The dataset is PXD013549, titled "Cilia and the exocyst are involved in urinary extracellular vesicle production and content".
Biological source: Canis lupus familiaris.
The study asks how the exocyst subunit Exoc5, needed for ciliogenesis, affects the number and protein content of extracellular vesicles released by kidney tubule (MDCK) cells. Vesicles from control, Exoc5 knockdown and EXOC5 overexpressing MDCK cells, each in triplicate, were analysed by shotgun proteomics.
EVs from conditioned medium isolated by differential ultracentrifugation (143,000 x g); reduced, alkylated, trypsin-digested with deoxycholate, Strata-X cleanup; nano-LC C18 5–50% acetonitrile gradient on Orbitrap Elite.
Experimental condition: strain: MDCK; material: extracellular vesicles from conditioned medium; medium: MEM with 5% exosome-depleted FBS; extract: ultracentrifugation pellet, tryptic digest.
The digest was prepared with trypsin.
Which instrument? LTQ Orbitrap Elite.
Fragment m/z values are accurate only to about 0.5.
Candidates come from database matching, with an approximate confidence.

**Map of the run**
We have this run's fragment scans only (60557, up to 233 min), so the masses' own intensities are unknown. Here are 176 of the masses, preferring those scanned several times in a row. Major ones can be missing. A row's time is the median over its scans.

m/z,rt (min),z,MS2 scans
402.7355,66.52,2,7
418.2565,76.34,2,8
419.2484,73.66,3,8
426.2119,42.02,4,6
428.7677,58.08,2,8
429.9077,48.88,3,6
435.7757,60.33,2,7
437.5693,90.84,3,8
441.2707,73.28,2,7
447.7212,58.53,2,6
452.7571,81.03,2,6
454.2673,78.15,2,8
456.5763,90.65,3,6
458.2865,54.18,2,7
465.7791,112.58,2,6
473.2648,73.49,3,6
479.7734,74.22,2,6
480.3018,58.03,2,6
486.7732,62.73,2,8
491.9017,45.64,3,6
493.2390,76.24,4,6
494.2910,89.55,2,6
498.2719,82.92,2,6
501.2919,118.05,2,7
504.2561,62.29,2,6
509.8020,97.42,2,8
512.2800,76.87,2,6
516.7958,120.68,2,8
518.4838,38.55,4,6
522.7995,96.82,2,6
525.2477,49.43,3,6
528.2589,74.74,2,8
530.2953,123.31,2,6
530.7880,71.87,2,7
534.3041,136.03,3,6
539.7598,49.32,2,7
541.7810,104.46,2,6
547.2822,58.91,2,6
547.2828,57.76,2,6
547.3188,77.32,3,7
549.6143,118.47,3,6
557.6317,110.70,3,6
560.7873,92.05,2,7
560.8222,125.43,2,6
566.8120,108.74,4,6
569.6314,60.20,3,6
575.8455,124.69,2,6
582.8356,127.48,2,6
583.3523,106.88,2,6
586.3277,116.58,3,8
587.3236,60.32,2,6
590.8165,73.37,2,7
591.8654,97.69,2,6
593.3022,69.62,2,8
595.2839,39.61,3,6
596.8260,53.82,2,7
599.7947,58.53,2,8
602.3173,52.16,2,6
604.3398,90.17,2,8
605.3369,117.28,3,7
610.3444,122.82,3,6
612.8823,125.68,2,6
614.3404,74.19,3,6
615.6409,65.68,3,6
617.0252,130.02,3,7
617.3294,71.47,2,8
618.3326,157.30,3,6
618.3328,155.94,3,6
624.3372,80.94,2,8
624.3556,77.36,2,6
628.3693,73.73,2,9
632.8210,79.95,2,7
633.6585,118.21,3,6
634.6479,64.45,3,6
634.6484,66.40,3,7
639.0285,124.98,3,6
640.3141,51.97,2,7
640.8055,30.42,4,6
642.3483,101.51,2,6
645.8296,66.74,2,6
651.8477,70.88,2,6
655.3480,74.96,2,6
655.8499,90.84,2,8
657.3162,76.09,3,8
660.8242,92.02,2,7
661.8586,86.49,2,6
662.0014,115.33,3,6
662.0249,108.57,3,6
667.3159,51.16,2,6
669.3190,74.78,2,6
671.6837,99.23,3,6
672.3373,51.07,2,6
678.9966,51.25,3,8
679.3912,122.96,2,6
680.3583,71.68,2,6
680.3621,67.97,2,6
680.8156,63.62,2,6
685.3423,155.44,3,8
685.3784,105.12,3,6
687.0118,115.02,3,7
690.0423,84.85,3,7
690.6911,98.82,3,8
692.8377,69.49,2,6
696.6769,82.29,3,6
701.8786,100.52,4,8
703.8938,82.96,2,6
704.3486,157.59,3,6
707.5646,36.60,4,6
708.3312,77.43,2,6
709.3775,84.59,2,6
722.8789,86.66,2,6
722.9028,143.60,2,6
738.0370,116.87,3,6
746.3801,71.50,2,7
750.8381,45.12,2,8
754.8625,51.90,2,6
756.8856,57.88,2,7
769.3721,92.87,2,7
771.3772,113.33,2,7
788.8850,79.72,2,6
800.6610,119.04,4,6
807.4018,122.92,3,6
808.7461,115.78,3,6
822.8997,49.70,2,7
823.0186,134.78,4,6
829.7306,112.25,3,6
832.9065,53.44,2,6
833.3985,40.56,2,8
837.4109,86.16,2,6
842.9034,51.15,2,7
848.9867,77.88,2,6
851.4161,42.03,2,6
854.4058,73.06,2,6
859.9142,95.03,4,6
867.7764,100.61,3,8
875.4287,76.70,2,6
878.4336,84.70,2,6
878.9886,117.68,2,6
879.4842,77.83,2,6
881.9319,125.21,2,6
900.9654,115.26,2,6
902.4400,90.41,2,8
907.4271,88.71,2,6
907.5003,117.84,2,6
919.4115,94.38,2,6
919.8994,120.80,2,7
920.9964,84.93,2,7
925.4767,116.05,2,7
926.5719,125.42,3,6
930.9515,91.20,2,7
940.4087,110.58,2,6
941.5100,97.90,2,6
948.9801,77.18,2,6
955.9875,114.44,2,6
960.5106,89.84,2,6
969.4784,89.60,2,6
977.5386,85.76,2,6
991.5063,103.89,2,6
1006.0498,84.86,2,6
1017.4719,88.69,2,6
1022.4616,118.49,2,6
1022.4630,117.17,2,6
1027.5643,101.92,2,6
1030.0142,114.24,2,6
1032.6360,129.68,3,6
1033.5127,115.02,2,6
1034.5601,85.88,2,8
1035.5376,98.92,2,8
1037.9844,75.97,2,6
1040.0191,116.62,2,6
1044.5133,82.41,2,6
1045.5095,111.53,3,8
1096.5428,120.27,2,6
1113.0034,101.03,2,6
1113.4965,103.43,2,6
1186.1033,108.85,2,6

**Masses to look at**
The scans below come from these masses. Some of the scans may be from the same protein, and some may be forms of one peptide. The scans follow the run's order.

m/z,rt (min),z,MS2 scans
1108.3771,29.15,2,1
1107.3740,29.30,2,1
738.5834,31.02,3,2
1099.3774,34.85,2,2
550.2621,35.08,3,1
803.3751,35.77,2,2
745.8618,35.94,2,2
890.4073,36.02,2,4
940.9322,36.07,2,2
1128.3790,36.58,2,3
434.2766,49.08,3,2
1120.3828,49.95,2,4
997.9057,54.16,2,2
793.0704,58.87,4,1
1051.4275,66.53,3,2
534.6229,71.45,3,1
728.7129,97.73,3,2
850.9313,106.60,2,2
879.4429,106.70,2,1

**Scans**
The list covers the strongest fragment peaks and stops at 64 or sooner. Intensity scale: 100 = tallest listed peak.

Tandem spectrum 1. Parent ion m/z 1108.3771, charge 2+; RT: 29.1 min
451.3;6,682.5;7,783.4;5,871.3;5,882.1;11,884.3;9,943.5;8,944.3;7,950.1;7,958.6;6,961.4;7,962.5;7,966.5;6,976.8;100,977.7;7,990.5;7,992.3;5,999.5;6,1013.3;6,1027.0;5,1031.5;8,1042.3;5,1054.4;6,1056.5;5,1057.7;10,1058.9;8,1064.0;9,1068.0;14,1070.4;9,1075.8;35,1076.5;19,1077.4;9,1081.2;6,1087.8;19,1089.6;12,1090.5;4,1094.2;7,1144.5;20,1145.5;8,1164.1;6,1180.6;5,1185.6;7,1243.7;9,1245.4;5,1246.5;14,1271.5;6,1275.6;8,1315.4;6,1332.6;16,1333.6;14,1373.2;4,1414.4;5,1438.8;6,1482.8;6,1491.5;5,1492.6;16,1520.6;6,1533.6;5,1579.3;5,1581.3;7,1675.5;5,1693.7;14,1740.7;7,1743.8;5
Annotated peaks: 451.3: y4; 783.4: y7; 882.1: b7; 943.5: y8; 976.8: y18++; 1070.4: b9; 1144.5: y11; 1145.5: y11 isotope; 1245.4: y12; 1271.5: b12; 1332.6: y13; 1333.6: y13 isotope; 1492.6: y14
Proposed peptides:
1. M[Oxidation]DPDC[Carbamidomethyl]SC[Carbamidomethyl]STGGSC[Carbamidomethyl]TC[Carbamidomethyl]AGSC[Carbamidomethyl]K picked at isotope +2 (prob. 95%)
2. MDP[Oxidation]DC[Carbamidomethyl]SC[Carbamidomethyl]STGGSC[Carbamidomethyl]TC[Carbamidomethyl]AGSC[Carbamidomethyl]K picked at isotope +2 (prob. 5%)
These differ only in where the modification sits.

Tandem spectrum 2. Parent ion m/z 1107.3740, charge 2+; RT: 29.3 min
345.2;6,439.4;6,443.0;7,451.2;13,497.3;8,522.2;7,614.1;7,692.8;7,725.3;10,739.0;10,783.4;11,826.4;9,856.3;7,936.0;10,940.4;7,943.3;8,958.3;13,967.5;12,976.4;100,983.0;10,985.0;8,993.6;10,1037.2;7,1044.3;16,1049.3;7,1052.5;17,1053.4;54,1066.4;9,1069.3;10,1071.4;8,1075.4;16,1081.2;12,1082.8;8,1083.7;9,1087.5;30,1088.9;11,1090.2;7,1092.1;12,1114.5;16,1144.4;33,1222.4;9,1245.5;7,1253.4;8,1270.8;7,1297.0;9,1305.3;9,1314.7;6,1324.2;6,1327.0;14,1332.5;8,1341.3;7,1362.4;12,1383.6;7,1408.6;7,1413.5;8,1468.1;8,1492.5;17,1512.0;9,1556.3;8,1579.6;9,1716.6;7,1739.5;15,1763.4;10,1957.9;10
Annotated peaks: 451.2: y4; 522.2: y5; 783.4: y7; 943.3: y8; 967.5: y18-H2O++; 976.4: y18++; 1069.3: y10-H2O; 1087.5: y10; 1144.4: y11; 1245.5: y12; 1253.4: b12-H2O; 1332.5: y13; 1413.5: b13-H2O; 1492.5: y14; 1579.6: y15; 1739.5: y16; 1763.4: b16
Proposed peptides:
1. M[Oxidation]DPDC[Carbamidomethyl]SC[Carbamidomethyl]STGGSC[Carbamidomethyl]TC[Carbamidomethyl]AGSC[Carbamidomethyl]K (prob. 99%)

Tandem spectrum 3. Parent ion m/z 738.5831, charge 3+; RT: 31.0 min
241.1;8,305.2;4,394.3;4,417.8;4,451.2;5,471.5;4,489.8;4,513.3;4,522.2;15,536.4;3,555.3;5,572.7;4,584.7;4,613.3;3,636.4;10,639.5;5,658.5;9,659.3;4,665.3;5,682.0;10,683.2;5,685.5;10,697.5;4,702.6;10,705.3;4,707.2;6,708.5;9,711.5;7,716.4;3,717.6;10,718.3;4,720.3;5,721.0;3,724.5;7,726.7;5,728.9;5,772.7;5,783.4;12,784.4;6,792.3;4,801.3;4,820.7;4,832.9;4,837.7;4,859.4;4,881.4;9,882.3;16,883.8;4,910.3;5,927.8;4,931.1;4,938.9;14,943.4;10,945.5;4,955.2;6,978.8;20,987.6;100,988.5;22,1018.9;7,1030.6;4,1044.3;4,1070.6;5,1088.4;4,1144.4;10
The same neutral mass as scan 2, in a different charge state, but 2 min later. Shared peaks include scan 2's y4, y5, y7, y8 and y11.
Annotated peaks: 394.3: y3; 451.2: y4; 522.2: y5; 636.4: b12++; 665.3: y6-NH3; 682.0: y6; 716.4: b13++; 783.4: y7; 784.4: y7 isotope; 882.3: b7 or b16++; 927.8: y17++; 943.4: y8; 1144.4: y11
Proposed peptides:
1. M[Oxidation]DPDC[Carbamidomethyl]SC[Carbamidomethyl]STGGSC[Carbamidomethyl]TC[Carbamidomethyl]AGSC[Carbamidomethyl]K (prob. 99%)

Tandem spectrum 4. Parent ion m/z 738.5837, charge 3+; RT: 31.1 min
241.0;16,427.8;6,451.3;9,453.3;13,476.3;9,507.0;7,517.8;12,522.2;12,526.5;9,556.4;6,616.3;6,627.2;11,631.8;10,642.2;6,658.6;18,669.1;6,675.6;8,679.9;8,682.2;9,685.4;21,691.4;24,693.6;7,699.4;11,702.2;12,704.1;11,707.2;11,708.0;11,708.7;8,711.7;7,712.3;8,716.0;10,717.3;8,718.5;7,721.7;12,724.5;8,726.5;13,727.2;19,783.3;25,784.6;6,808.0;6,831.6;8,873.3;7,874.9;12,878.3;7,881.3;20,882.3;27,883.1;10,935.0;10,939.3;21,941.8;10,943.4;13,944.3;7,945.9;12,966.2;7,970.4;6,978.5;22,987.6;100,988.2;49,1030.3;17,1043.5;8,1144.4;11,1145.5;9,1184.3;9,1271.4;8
The same precursor as scan 3 and at about the same time. The peaks in common include scan 3's y4, y5, y6, y7, y8 and y11.
Annotated peaks: 451.3: y4; 522.2: y5; 627.2: b12-H2O++; 682.2: y6; 707.2: b13-H2O++; 783.3: y7; 873.3: b16-H2O++; 882.3: b7; 883.1: b7 isotope; 943.4: y8; 944.3: y8 isotope; 1030.3: y9; 1144.4: y11; 1145.5: y11 isotope; 1184.3: b11; 1271.4: b12
Proposed peptides:
1. M[Oxidation]DPDC[Carbamidomethyl]SC[Carbamidomethyl]STGGSC[Carbamidomethyl]TC[Carbamidomethyl]AGSC[Carbamidomethyl]K (prob. 90%)

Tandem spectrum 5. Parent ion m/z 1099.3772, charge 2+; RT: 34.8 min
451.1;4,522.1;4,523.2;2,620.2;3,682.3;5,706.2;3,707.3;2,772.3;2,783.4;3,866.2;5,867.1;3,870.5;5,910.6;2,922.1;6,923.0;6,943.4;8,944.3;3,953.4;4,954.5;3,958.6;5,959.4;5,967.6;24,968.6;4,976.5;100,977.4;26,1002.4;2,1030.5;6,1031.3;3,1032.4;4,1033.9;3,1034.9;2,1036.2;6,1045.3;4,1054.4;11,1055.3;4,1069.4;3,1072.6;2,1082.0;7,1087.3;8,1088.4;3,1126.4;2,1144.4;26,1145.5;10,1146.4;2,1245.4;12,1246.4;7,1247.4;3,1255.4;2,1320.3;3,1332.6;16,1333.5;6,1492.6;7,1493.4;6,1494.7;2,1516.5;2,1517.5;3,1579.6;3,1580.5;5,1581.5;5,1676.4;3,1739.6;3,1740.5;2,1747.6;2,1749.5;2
Compared with scan 3, this peptide measures about 15.99 Da lighter. The peaks in common include scan 3's y4, y5, y6, y7, y8 and y11.
Annotated peaks: 451.1: y4; 522.1: y5; 523.2: y5 isotope; 682.3: y6; 706.2: b6; 783.4: y7; 866.2: b7; 867.1: b7 isotope; 870.5: y16++; 943.4: y8; 944.3: y8 isotope; 953.4: b8; 967.6: y18-H2O++; 976.5: y18++; 1030.5: y9; 1031.3: y9 isotope; 1033.9: y19++; 1036.2: b9-H2O; 1054.4: b9; 1055.3: b9 isotope; 1069.4: y10-H2O; 1087.3: y10; 1088.4: y10 isotope; 1126.4: y11-H2O; 1144.4: y11; 1145.5: y11 isotope; 1245.4: y12; 1246.4: y12 isotope; 1255.4: b12; 1332.6: y13; 1333.5: y13 isotope; 1492.6: y14; 1493.4: y14 isotope; 1516.5: b14; 1579.6: y15; 1676.4: b15; 1739.6: y16; 1740.5: y16 isotope; 1747.6: b16
Proposed peptides:
1. MDPDC[Carbamidomethyl]SC[Carbamidomethyl]STGGSC[Carbamidomethyl]TC[Carbamidomethyl]AGSC[Carbamidomethyl]K (prob. 99%)

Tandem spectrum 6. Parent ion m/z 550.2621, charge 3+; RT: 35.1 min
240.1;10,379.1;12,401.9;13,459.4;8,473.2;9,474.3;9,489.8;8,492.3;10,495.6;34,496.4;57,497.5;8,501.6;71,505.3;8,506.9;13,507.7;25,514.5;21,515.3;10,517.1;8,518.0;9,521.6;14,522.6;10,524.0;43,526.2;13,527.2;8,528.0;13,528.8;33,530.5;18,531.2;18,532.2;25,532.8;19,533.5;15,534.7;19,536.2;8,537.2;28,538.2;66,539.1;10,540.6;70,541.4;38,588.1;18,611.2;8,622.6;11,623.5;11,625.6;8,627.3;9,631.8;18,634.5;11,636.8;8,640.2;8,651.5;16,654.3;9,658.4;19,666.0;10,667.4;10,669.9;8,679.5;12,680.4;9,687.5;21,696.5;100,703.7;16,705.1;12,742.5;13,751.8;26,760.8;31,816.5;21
Annotated peaks: 528.8: b10-H2O++; 531.2: b5 or y9++; 538.2: b10++; 696.5: y13++; 751.8: b14++ or y14-H2O++; 760.8: y14++; 816.5: b8
Proposed peptides:
1. KESEGGVEEENKGEK (prob. 85%)

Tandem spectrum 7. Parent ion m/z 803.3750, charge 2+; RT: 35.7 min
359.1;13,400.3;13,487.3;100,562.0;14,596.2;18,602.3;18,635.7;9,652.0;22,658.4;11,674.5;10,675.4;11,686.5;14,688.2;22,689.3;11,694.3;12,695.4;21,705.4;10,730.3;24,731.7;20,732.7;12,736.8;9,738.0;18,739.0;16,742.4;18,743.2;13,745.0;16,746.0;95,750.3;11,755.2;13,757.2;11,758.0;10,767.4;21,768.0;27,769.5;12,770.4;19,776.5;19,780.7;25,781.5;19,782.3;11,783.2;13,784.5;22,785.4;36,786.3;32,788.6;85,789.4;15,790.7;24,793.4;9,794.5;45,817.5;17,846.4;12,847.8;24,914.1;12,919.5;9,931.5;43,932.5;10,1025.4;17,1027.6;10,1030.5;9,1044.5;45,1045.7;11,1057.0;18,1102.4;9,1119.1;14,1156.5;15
Annotated peaks: 400.3: y3; 487.3: y4; 562.0: b5; 602.3: y5; 652.0: y11++; 675.4: b6; 695.4: y12++; 730.3: y6; 746.0: y13++; 794.5: p-H2O++; 817.5: y7; 931.5: y8; 932.5: y8 isotope; 1044.5: y9; 1045.7: y9 isotope; 1102.4: b10-NH3
Proposed peptides:
1. DTSEELNSQDSPRK (prob. 99%)

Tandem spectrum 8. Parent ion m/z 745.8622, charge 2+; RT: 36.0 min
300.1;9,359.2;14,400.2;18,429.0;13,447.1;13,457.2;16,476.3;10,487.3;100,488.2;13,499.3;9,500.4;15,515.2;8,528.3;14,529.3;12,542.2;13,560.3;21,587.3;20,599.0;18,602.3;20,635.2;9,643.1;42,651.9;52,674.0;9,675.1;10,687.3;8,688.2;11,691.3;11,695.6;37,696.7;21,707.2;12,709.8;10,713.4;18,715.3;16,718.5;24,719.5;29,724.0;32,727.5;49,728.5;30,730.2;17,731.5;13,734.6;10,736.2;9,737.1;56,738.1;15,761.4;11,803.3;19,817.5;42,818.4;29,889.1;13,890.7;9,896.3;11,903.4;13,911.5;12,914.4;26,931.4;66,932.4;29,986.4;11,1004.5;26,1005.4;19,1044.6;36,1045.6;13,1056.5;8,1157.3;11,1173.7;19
Compared with scan 7, this peptide measures about 115.03 Da lighter. Recurring here: that scan's y3, y4, y5, y7, y8, y9, y11++ and y12++. Moved by the same mass: that scan's b5 to 447.1 (b4 here), b6 to 560.3 (b5 here).
Annotated peaks: 300.1: b3-H2O; 400.2: y3; 447.1: b4; 487.3: y4; 488.2: y4 isotope; 542.2: b5-H2O; 560.3: b5; 587.3: y10++; 602.3: y5; 651.9: y11++; 695.6: y12++; 713.4: y6-NH3; 737.1: p-H2O++; 761.4: b7; 817.5: y7; 914.4: y8-NH3; 931.4: y8; 932.4: y8 isotope; 986.4: b9-H2O; 1004.5: b9; 1005.4: b9 isotope; 1044.6: y9; 1045.6: y9 isotope; 1173.7: y10
Proposed peptides:
1. TSEELNSQDSPRK (prob. 99%)

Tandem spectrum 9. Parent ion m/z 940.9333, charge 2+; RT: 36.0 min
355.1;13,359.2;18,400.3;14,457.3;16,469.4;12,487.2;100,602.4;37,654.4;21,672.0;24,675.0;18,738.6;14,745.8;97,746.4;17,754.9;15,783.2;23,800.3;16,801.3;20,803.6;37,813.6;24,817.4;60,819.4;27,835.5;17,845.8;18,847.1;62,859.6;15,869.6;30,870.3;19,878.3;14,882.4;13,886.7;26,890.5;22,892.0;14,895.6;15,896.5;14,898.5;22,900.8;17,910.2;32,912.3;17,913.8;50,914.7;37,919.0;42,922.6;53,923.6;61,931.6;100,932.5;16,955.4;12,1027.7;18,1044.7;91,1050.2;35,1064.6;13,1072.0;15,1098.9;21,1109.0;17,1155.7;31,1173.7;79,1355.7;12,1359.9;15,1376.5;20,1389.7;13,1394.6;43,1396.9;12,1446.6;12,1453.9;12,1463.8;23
Against scan 7, this peptide measures about 275.12 Da heavier. Shared peaks include that scan's y3, y4, y5, y7, y8, y9 and y13++.
Annotated peaks: 400.3: y3; 469.4: y4-H2O; 487.2: y4; 602.4: y5; 745.8: y13++; 803.6: y14++; 817.4: y7; 819.4: b8-H2O; 847.1: y15++; 890.5: y16++; 931.6: y8; 932.5: y8 isotope; 1044.7: y9; 1064.6: b10; 1173.7: y10; 1376.5: b13-H2O; 1389.7: y12; 1394.6: b13
Proposed peptides:
1. TSSDTSEELNSQDSPRK (prob. 99%)

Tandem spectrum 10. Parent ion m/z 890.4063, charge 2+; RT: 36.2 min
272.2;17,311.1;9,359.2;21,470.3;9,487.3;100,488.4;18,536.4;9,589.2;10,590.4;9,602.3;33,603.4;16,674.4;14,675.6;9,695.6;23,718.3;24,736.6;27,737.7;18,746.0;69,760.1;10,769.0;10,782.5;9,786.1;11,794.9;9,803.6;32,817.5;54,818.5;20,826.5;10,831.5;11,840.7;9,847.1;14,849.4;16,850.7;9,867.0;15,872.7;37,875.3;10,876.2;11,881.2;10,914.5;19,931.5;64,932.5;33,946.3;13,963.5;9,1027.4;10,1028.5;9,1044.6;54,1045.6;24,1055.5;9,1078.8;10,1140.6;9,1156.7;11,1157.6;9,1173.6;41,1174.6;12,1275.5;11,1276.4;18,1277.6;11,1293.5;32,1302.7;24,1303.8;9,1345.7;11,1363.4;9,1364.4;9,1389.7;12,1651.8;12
Compared with scan 9, the neutral mass is about 101.05 Da lighter. Shared peaks include that scan's y7, y8, y9, y10, y12, y13++, y14++ and y15++. Moved by the same mass: that scan's b10 to 963.5 (b9 here), b13 to 1293.5 (b12 here).
Annotated peaks: 272.2: b3-H2O; 470.3: y4-NH3; 487.3: y4; 488.4: y4 isotope; 589.2: b6-H2O; 602.3: y5; 603.4: y5 isotope; 695.6: y12++; 718.3: b7-H2O; 746.0: y13++; 803.6: y14++; 817.5: y7; 818.5: y7 isotope; 831.5: b8-H2O; 847.1: y15++; 849.4: b8; 931.5: y8; 932.5: y8 isotope; 963.5: b9; 1044.6: y9; 1045.6: y9 isotope; 1156.7: y10-NH3; 1157.6: y10-NH3 isotope; 1173.6: y10; 1174.6: y10 isotope; 1275.5: b12-H2O; 1293.5: b12; 1302.7: y11; 1303.8: y11 isotope; 1389.7: y12
Proposed peptides:
1. SSDTSEELNSQDSPRK (prob. 99%)

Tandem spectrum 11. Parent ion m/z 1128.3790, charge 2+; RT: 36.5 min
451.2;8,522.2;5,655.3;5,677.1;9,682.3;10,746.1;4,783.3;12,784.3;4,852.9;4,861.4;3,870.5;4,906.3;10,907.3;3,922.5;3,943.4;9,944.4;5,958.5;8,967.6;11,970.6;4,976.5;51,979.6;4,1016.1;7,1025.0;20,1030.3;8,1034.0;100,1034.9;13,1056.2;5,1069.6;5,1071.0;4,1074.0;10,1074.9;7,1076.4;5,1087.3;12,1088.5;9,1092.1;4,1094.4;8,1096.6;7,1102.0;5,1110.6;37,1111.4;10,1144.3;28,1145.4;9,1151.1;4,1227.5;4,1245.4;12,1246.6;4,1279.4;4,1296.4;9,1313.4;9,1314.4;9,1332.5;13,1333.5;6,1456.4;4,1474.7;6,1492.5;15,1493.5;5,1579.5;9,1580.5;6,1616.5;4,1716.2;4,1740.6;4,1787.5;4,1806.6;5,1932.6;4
Compared with scan 2, the neutral mass is about 42.01 Da heavier. Recurring here: scan 2's y8, y10, y11, y12, y13, y14, y15 and y18++.
Annotated peaks: 451.2: y4; 522.2: y5; 677.1: b5; 682.3: y6; 746.1: b6-H2O; 783.3: y7; 784.3: y7 isotope; 861.4: y16-H2O++; 870.5: y16++; 906.3: b7-H2O; 907.3: b7-H2O isotope; 943.4: y8; 944.4: y8 isotope; 976.5: y18++; 1025.0: y19-H2O++; 1030.3: y9; 1034.0: y19++; 1087.3: y10; 1088.5: y10 isotope; 1094.4: b9-H2O; 1144.3: y11; 1145.4: y11 isotope; 1227.5: y12-H2O; 1245.4: y12; 1246.6: y12 isotope; 1313.4: b12; 1314.4: y13-H2O; 1332.5: y13; 1333.5: y13 isotope; 1456.4: b13-NH3; 1492.5: y14; 1493.5: y14 isotope; 1579.5: y15; 1580.5: y15 isotope; 1787.5: b16-H2O; 1932.6: b18-NH3
Proposed peptides:
1. [Acetyl]-M[Oxidation]DPDC[Carbamidomethyl]SC[Carbamidomethyl]STGGSC[Carbamidomethyl]TC[Carbamidomethyl]AGSC[Carbamidomethyl]K (prob. 99%)

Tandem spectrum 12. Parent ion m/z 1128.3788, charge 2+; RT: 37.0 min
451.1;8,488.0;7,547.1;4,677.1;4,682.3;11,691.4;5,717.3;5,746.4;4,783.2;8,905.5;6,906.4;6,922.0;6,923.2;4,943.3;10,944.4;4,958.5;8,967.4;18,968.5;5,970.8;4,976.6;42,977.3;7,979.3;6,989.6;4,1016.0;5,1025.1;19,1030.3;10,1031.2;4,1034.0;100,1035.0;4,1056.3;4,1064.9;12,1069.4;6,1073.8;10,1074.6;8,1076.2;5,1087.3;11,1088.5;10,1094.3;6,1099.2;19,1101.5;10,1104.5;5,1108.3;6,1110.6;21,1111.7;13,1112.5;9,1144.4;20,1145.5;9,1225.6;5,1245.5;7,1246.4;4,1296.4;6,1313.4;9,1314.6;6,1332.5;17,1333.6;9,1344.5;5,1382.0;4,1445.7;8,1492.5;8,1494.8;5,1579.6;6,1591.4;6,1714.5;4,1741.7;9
The same precursor as scan 11 and at about the same time. The peaks in common include that scan's y10, y11, y12, y13, y14, y15, y18++ and y19++.
Annotated peaks: 451.1: y4; 677.1: b5; 682.3: y6; 783.2: y7; 943.3: y8; 944.4: y8 isotope; 967.4: y18-H2O++; 976.6: y18++; 1030.3: y9; 1031.2: y9 isotope; 1034.0: y19++; 1069.4: y10-H2O; 1087.3: y10; 1094.3: b9-H2O; 1144.4: y11; 1145.5: y11 isotope; 1245.5: y12; 1246.4: y12 isotope; 1313.4: b12; 1332.5: y13; 1333.6: y13 isotope; 1492.5: y14; 1579.6: y15
Proposed peptides:
1. [Acetyl]-M[Oxidation]DPDC[Carbamidomethyl]SC[Carbamidomethyl]STGGSC[Carbamidomethyl]TC[Carbamidomethyl]AGSC[Carbamidomethyl]K (prob. 99%)

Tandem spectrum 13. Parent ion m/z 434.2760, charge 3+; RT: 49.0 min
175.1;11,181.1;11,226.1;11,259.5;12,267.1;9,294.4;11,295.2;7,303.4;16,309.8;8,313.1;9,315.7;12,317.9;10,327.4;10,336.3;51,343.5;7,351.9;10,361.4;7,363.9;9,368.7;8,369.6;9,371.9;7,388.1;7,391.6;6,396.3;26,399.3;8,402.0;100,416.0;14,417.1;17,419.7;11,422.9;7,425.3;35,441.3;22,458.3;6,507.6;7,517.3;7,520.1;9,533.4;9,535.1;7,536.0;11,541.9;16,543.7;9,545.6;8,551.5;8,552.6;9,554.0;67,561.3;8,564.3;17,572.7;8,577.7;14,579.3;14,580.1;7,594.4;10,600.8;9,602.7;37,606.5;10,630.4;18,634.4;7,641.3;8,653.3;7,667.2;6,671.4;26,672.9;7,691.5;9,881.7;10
Annotated peaks: 175.1: y1; 259.5: b5++ or y4++; 315.7: b6++; 336.3: y6++; 399.3: y3-NH3; 402.0: y11+++; 441.3: y8++; 554.0: y10++; 564.3: b11++; 602.7: y11++; 630.4: b6; 671.4: y6; 881.7: y8
Proposed peptides:
1. PPPKPLPGTLKR (prob. 99%)

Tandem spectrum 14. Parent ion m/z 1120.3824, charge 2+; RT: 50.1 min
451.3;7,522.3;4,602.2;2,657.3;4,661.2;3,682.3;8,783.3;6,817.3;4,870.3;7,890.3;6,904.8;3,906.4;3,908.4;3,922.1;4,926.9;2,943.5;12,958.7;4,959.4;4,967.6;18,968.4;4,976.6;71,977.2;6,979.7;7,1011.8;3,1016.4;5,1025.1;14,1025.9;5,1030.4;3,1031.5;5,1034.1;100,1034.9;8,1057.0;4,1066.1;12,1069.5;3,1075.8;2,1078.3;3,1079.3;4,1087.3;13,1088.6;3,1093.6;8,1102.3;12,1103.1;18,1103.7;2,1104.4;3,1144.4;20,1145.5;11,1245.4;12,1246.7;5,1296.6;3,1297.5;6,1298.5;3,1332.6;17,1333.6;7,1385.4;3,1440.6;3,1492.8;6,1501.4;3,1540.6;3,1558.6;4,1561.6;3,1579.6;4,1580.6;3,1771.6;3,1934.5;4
Against scan 12, this peptide measures about 15.99 Da lighter. Recurring here: scan 12's y9, y10, y11, y12, y13, y15, y18++ and y19++. Shifted by that mass: that scan's b5 to 661.2, b12 to 1297.5.
Annotated peaks: 451.3: y4; 522.3: y5; 661.2: b5; 682.3: y6; 783.3: y7; 870.3: y16++; 890.3: b7-H2O; 908.4: b7; 943.5: y8; 976.6: y18++; 977.2: b8-H2O; 1025.1: y19-H2O++; 1030.4: y9; 1034.1: y19++; 1069.5: y10-H2O; 1078.3: b9-H2O; 1087.3: y10; 1144.4: y11; 1145.5: y11 isotope; 1245.4: y12; 1297.5: b12; 1298.5: b12 isotope; 1332.6: y13; 1333.6: y13 isotope; 1540.6: b14-H2O; 1558.6: b14; 1561.6: y15-H2O; 1579.6: y15; 1580.6: y15 isotope; 1771.6: b16-H2O
Proposed peptides:
1. [Acetyl]-MDPDC[Carbamidomethyl]SC[Carbamidomethyl]STGGSC[Carbamidomethyl]TC[Carbamidomethyl]AGSC[Carbamidomethyl]K (prob. 99%)

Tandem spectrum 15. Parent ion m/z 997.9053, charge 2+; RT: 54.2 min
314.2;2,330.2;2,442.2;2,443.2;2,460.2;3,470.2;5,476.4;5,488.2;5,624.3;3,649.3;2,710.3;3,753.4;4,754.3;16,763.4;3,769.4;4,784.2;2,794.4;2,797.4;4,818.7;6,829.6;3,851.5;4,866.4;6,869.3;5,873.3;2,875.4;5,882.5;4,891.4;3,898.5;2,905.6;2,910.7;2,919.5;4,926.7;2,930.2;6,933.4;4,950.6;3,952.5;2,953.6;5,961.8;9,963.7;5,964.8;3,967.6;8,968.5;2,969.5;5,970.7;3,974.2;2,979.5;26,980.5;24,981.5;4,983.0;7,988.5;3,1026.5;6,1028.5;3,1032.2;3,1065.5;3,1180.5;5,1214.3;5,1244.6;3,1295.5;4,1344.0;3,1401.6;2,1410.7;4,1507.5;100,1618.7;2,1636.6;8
Annotated peaks: 460.2: a5; 470.2: b5-H2O; 476.4: y4; 488.2: b5; 754.3: y13++; 797.4: b8-H2O; 818.7: y14++; 875.4: y15++; 933.4: y8-NH3; 1065.5: y9; 1180.5: y10; 1295.5: y11; 1507.5: y13; 1636.6: y14
Proposed peptides:
1. SSALEPDDDDDDEDTVTR (prob. 99%)

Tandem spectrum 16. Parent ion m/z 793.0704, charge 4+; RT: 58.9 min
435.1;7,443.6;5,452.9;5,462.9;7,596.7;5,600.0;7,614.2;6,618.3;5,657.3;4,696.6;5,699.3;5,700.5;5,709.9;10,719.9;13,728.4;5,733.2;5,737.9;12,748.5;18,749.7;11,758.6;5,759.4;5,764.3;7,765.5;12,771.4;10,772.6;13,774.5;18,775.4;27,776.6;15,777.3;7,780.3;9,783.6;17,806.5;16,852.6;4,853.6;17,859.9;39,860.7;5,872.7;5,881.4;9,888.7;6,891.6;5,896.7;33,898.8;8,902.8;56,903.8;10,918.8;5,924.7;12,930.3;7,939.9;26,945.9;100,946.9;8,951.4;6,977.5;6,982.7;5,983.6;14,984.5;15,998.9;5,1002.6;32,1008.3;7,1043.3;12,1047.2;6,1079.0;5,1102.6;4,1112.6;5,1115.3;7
Annotated peaks: 614.2: y4; 748.5: y11++; 780.3: b14++; 859.9: y21+++; 902.8: y22+++; 945.9: y23+++; 983.6: y24+++; 1002.6: y25+++; 1043.3: y17++
Proposed peptides:
1. YGLEEC[Carbamidomethyl]TC[Carbamidomethyl]ASSDGKDDKELC[Carbamidomethyl]HVC[Carbamidomethyl]C[Carbamidomethyl]M[Oxidation]K picked at isotope +1 (prob. 98%)

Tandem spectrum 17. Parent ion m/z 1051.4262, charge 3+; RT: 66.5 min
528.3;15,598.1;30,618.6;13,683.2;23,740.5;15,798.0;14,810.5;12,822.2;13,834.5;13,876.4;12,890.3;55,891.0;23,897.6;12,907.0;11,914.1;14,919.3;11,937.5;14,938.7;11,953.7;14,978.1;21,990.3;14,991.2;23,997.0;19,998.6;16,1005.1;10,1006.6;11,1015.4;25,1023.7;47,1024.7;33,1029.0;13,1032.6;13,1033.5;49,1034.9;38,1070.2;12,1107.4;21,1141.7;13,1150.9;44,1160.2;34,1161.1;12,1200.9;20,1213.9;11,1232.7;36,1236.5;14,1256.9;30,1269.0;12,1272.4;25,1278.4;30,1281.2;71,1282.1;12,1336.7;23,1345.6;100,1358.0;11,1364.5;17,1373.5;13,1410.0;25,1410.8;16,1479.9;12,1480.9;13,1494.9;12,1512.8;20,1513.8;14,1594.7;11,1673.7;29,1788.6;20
Annotated peaks: 598.1: y4; 740.5: y11++; 798.0: y12++; 834.5: y6; 890.3: y14++; 897.6: y22+++; 991.2: y16++ or y25-H2O+++; 1023.7: b18++; 1034.9: y17++; 1107.4: y8; 1150.9: y19++ or b20-H2O++; 1160.2: b20++; 1200.9: y20++; 1236.5: y9; 1269.0: b22-H2O++; 1278.4: b22++; 1281.2: y21++; 1345.6: y22++; 1358.0: b23++; 1364.5: y10; 1373.5: b12; 1410.0: y23++; 1594.7: y12; 1673.7: b15; 1788.6: b16
Proposed peptides:
1. YGLEEC[Carbamidomethyl]TC[Carbamidomethyl]ASSDGKDDKELC[Carbamidomethyl]HVC[Carbamidomethyl]C[Carbamidomethyl]MK (prob. 99%)

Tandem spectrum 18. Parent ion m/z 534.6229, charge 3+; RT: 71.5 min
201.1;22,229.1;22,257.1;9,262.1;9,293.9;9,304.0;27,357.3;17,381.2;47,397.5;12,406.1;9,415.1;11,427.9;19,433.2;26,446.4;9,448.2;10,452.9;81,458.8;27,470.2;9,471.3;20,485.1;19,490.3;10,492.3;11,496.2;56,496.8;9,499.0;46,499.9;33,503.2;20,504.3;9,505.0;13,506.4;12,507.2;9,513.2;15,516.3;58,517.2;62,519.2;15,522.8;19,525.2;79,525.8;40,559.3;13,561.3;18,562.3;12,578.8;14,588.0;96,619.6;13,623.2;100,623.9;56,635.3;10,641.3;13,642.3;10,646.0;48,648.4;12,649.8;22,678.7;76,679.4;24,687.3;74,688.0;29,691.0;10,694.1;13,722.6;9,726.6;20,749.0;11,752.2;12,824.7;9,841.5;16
Annotated peaks: 201.1: a2; 229.1: b2; 304.0: y2; 357.3: b3; 381.2: y6++; 415.1: y3-H2O; 433.2: y3; 559.3: y9++; 561.3: y4; 588.0: y10++; 623.2: y11++; 648.4: y5; 649.8: b12++; 687.3: y12++; 841.5: b8
Proposed peptides:
1. DLQAGIKDLSKEER (prob. 99%)

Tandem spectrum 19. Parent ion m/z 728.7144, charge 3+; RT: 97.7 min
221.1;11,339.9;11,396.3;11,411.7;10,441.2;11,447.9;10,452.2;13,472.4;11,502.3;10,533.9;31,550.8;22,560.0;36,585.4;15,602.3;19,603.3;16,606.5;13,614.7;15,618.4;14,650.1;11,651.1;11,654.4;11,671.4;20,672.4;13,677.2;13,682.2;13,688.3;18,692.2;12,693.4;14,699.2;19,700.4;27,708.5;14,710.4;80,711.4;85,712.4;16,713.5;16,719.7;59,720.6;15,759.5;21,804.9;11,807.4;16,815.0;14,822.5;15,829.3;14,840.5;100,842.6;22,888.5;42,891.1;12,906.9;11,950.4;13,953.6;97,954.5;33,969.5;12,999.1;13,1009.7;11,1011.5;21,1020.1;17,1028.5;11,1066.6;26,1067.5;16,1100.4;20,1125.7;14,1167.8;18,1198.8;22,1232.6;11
Annotated peaks: 502.3: b4; 533.9: y10++; 560.0: b10++; 654.4: y6; 693.4: y7-H2O; 711.4: y7; 712.4: y7 isotope; 759.5: b7; 822.5: y8-H2O; 840.5: y8; 888.5: b8; 891.1: b16++; 906.9: y17++; 953.6: y9; 954.5: y9 isotope; 1066.6: y10; 1067.5: y10 isotope; 1167.8: y11
Proposed peptides:
1. RTDETGVEETILEGHLGVTK (prob. 99%)

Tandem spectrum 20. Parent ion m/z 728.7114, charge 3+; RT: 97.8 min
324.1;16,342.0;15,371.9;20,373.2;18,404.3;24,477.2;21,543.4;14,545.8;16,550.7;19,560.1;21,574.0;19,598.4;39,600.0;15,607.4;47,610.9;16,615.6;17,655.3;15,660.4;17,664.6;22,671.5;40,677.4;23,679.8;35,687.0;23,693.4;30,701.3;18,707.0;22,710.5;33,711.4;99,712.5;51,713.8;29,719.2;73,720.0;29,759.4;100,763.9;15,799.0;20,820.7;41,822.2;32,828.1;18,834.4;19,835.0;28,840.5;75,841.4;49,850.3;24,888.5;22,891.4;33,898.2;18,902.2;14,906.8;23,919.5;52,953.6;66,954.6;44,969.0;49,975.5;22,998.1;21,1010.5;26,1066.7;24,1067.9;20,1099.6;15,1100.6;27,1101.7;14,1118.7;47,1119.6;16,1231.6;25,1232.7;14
The same precursor as scan 19 and at about the same time. Recurring here: scan 19's b8, b10++, b16++, y7, y8, y9, y10 and y17++.
Annotated peaks: 373.2: b3; 404.3: y4; 560.1: b10++; 660.4: b6; 693.4: y7-H2O; 711.4: y7; 712.5: y7 isotope; 759.4: b7; 834.4: b15++; 840.5: y8; 841.4: y8 isotope; 888.5: b8; 891.4: b16++; 906.8: y17++; 919.5: b17++; 953.6: y9; 954.6: y9 isotope; 969.0: b18++; 1066.7: y10; 1067.9: y10 isotope; 1118.7: b10; 1119.6: b10 isotope; 1231.6: b11; 1232.7: b11 isotope
Proposed peptides:
1. RTDETGVEETILEGHLGVTK (prob. 99%)

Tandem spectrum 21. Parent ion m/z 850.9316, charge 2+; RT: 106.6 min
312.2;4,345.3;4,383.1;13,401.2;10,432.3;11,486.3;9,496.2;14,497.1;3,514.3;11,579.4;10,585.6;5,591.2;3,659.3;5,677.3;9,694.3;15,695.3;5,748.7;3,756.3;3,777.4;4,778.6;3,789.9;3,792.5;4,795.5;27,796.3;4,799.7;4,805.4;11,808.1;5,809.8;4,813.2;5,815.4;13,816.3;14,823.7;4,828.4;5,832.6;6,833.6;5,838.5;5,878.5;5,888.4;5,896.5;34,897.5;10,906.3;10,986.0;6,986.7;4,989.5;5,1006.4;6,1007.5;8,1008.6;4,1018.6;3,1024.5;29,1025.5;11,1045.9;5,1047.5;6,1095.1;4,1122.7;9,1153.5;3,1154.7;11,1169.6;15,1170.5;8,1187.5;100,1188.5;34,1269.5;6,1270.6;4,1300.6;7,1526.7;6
Annotated peaks: 345.3: y3; 383.1: b4-H2O; 401.2: b4; 432.3: y4; 486.3: a5; 496.2: b5-H2O; 497.1: b5-H2O isotope; 514.3: b5; 579.4: y5; 659.3: b6-H2O; 677.3: b6; 694.3: y6; 695.3: y6 isotope; 795.5: y7; 796.3: y7 isotope; 805.4: b7; 815.4: y14++; 888.4: b8-H2O; 896.5: y8; 897.5: y8 isotope; 906.3: b8; 989.5: b9-H2O; 1006.4: y9-H2O; 1024.5: y9; 1025.5: y9 isotope; 1122.7: b10; 1169.6: y10-H2O; 1187.5: y10; 1188.5: y10 isotope; 1269.5: b11; 1270.6: b11 isotope; 1300.6: y11; 1526.7: b14
Proposed peptides:
1. AIDTIYQTTDFSGIR (prob. 99%)

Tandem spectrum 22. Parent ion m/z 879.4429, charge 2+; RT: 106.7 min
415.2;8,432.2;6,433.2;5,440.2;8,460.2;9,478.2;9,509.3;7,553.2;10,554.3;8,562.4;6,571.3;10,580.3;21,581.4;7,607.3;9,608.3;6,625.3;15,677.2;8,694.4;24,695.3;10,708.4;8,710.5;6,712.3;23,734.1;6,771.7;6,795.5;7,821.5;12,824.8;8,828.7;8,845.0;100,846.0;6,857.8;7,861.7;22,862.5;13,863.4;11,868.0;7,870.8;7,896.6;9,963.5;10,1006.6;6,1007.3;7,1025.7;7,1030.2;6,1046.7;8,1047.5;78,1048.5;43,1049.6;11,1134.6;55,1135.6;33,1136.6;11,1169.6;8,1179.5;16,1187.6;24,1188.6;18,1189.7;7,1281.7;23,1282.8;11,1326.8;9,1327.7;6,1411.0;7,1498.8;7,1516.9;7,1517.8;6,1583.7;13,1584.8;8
Relative to scan 21, this peptide measures about 57.02 Da heavier. Shared peaks include that scan's y4, y6, y7, y8 and y10. Shifted by that mass: scan 21's b5 to 571.3, b8 to 963.5, b10 to 1179.5, b14 to 1583.7.
Annotated peaks: 415.2: y4-NH3; 432.2: y4; 440.2: b4-H2O; 553.2: b5-H2O; 562.4: y5-NH3; 571.3: b5; 694.4: y6; 695.3: y6 isotope; 795.5: y7; 896.6: y8; 963.5: b8; 1006.6: y9-H2O; 1047.5: b9-NH3; 1048.5: b9-NH3 isotope; 1169.6: y10-H2O; 1179.5: b10; 1187.6: y10; 1188.6: y10 isotope; 1498.8: y13-H2O; 1516.9: y13; 1517.8: y13 isotope; 1583.7: b14; 1584.8: b14 isotope
Proposed peptides:
1. [Carbamidomethyl]-AIDTIYQTTDFSGIR (prob. 70%)

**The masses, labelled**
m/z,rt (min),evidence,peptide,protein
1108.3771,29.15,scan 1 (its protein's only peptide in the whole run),M[Oxidation]DPDC[Carbamidomethyl]SC[Carbamidomethyl]STGGSC[Carbamidomethyl]TC[Carbamidomethyl]AGSC[Carbamidomethyl]K picked at isotope +2 (site uncertain),MT1 (rests on one peptide)
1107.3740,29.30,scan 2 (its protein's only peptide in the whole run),M[Oxidation]DPDC[Carbamidomethyl]SC[Carbamidomethyl]STGGSC[Carbamidomethyl]TC[Carbamidomethyl]AGSC[Carbamidomethyl]K,MT1 (rests on one peptide)
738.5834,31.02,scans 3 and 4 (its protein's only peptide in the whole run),M[Oxidation]DPDC[Carbamidomethyl]SC[Carbamidomethyl]STGGSC[Carbamidomethyl]TC[Carbamidomethyl]AGSC[Carbamidomethyl]K,MT1 (rests on one peptide)
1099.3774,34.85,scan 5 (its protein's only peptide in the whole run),MDPDC[Carbamidomethyl]SC[Carbamidomethyl]STGGSC[Carbamidomethyl]TC[Carbamidomethyl]AGSC[Carbamidomethyl]K,MT1 (rests on one peptide)
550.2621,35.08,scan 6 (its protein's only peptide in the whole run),KESEGGVEEENKGEK,AXDND1 (rests on one peptide)
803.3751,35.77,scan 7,DTSEELNSQDSPRK,NHERF1
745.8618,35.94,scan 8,TSEELNSQDSPRK,NHERF1
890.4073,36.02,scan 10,SSDTSEELNSQDSPRK,NHERF1
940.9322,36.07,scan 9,TSSDTSEELNSQDSPRK,NHERF1
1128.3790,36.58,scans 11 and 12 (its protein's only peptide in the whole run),[Acetyl]-M[Oxidation]DPDC[Carbamidomethyl]SC[Carbamidomethyl]STGGSC[Carbamidomethyl]TC[Carbamidomethyl]AGSC[Carbamidomethyl]K,MT1 (rests on one peptide)
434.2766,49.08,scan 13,PPPKPLPGTLKR,ADAM10
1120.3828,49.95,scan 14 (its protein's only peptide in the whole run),[Acetyl]-MDPDC[Carbamidomethyl]SC[Carbamidomethyl]STGGSC[Carbamidomethyl]TC[Carbamidomethyl]AGSC[Carbamidomethyl]K,MT1 (rests on one peptide)
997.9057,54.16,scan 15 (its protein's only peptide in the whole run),SSALEPDDDDDDEDTVTR,EVA1 domain-containing protein (A0A8C0QLG1) (rests on one peptide)
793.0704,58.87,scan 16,YGLEEC[Carbamidomethyl]TC[Carbamidomethyl]ASSDGKDDKELC[Carbamidomethyl]HVC[Carbamidomethyl]C[Carbamidomethyl]M[Oxidation]K picked at isotope +1,ADAM10
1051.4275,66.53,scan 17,YGLEEC[Carbamidomethyl]TC[Carbamidomethyl]ASSDGKDDKELC[Carbamidomethyl]HVC[Carbamidomethyl]C[Carbamidomethyl]MK,ADAM10
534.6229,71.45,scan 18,DLQAGIKDLSKEER,RALBP1
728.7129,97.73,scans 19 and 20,RTDETGVEETILEGHLGVTK,USP9X
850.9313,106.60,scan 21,AIDTIYQTTDFSGIR,ADAM10
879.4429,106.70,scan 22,[Carbamidomethyl]-AIDTIYQTTDFSGIR (uncertain),"ADAM10, if the peptide is right"

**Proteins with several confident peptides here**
- Scans 7, 8, 9 and 10: 4 peptides of Na(+)/H(+) exchange regulatory cofactor NHE-RF (NHERF1, A0A8P0SA85). These scans cover residues 296-312 of its 366 residues.
- Scans 13, 16, 17 and 21: 3 peptides of Disintegrin and metalloproteinase domain-containing protein 10 (ADAM10, A0A8C0TYF2). These scans cover residues 251-265, 574-599 and 710-721 of its 747 residues. Scan 22 may belong here too.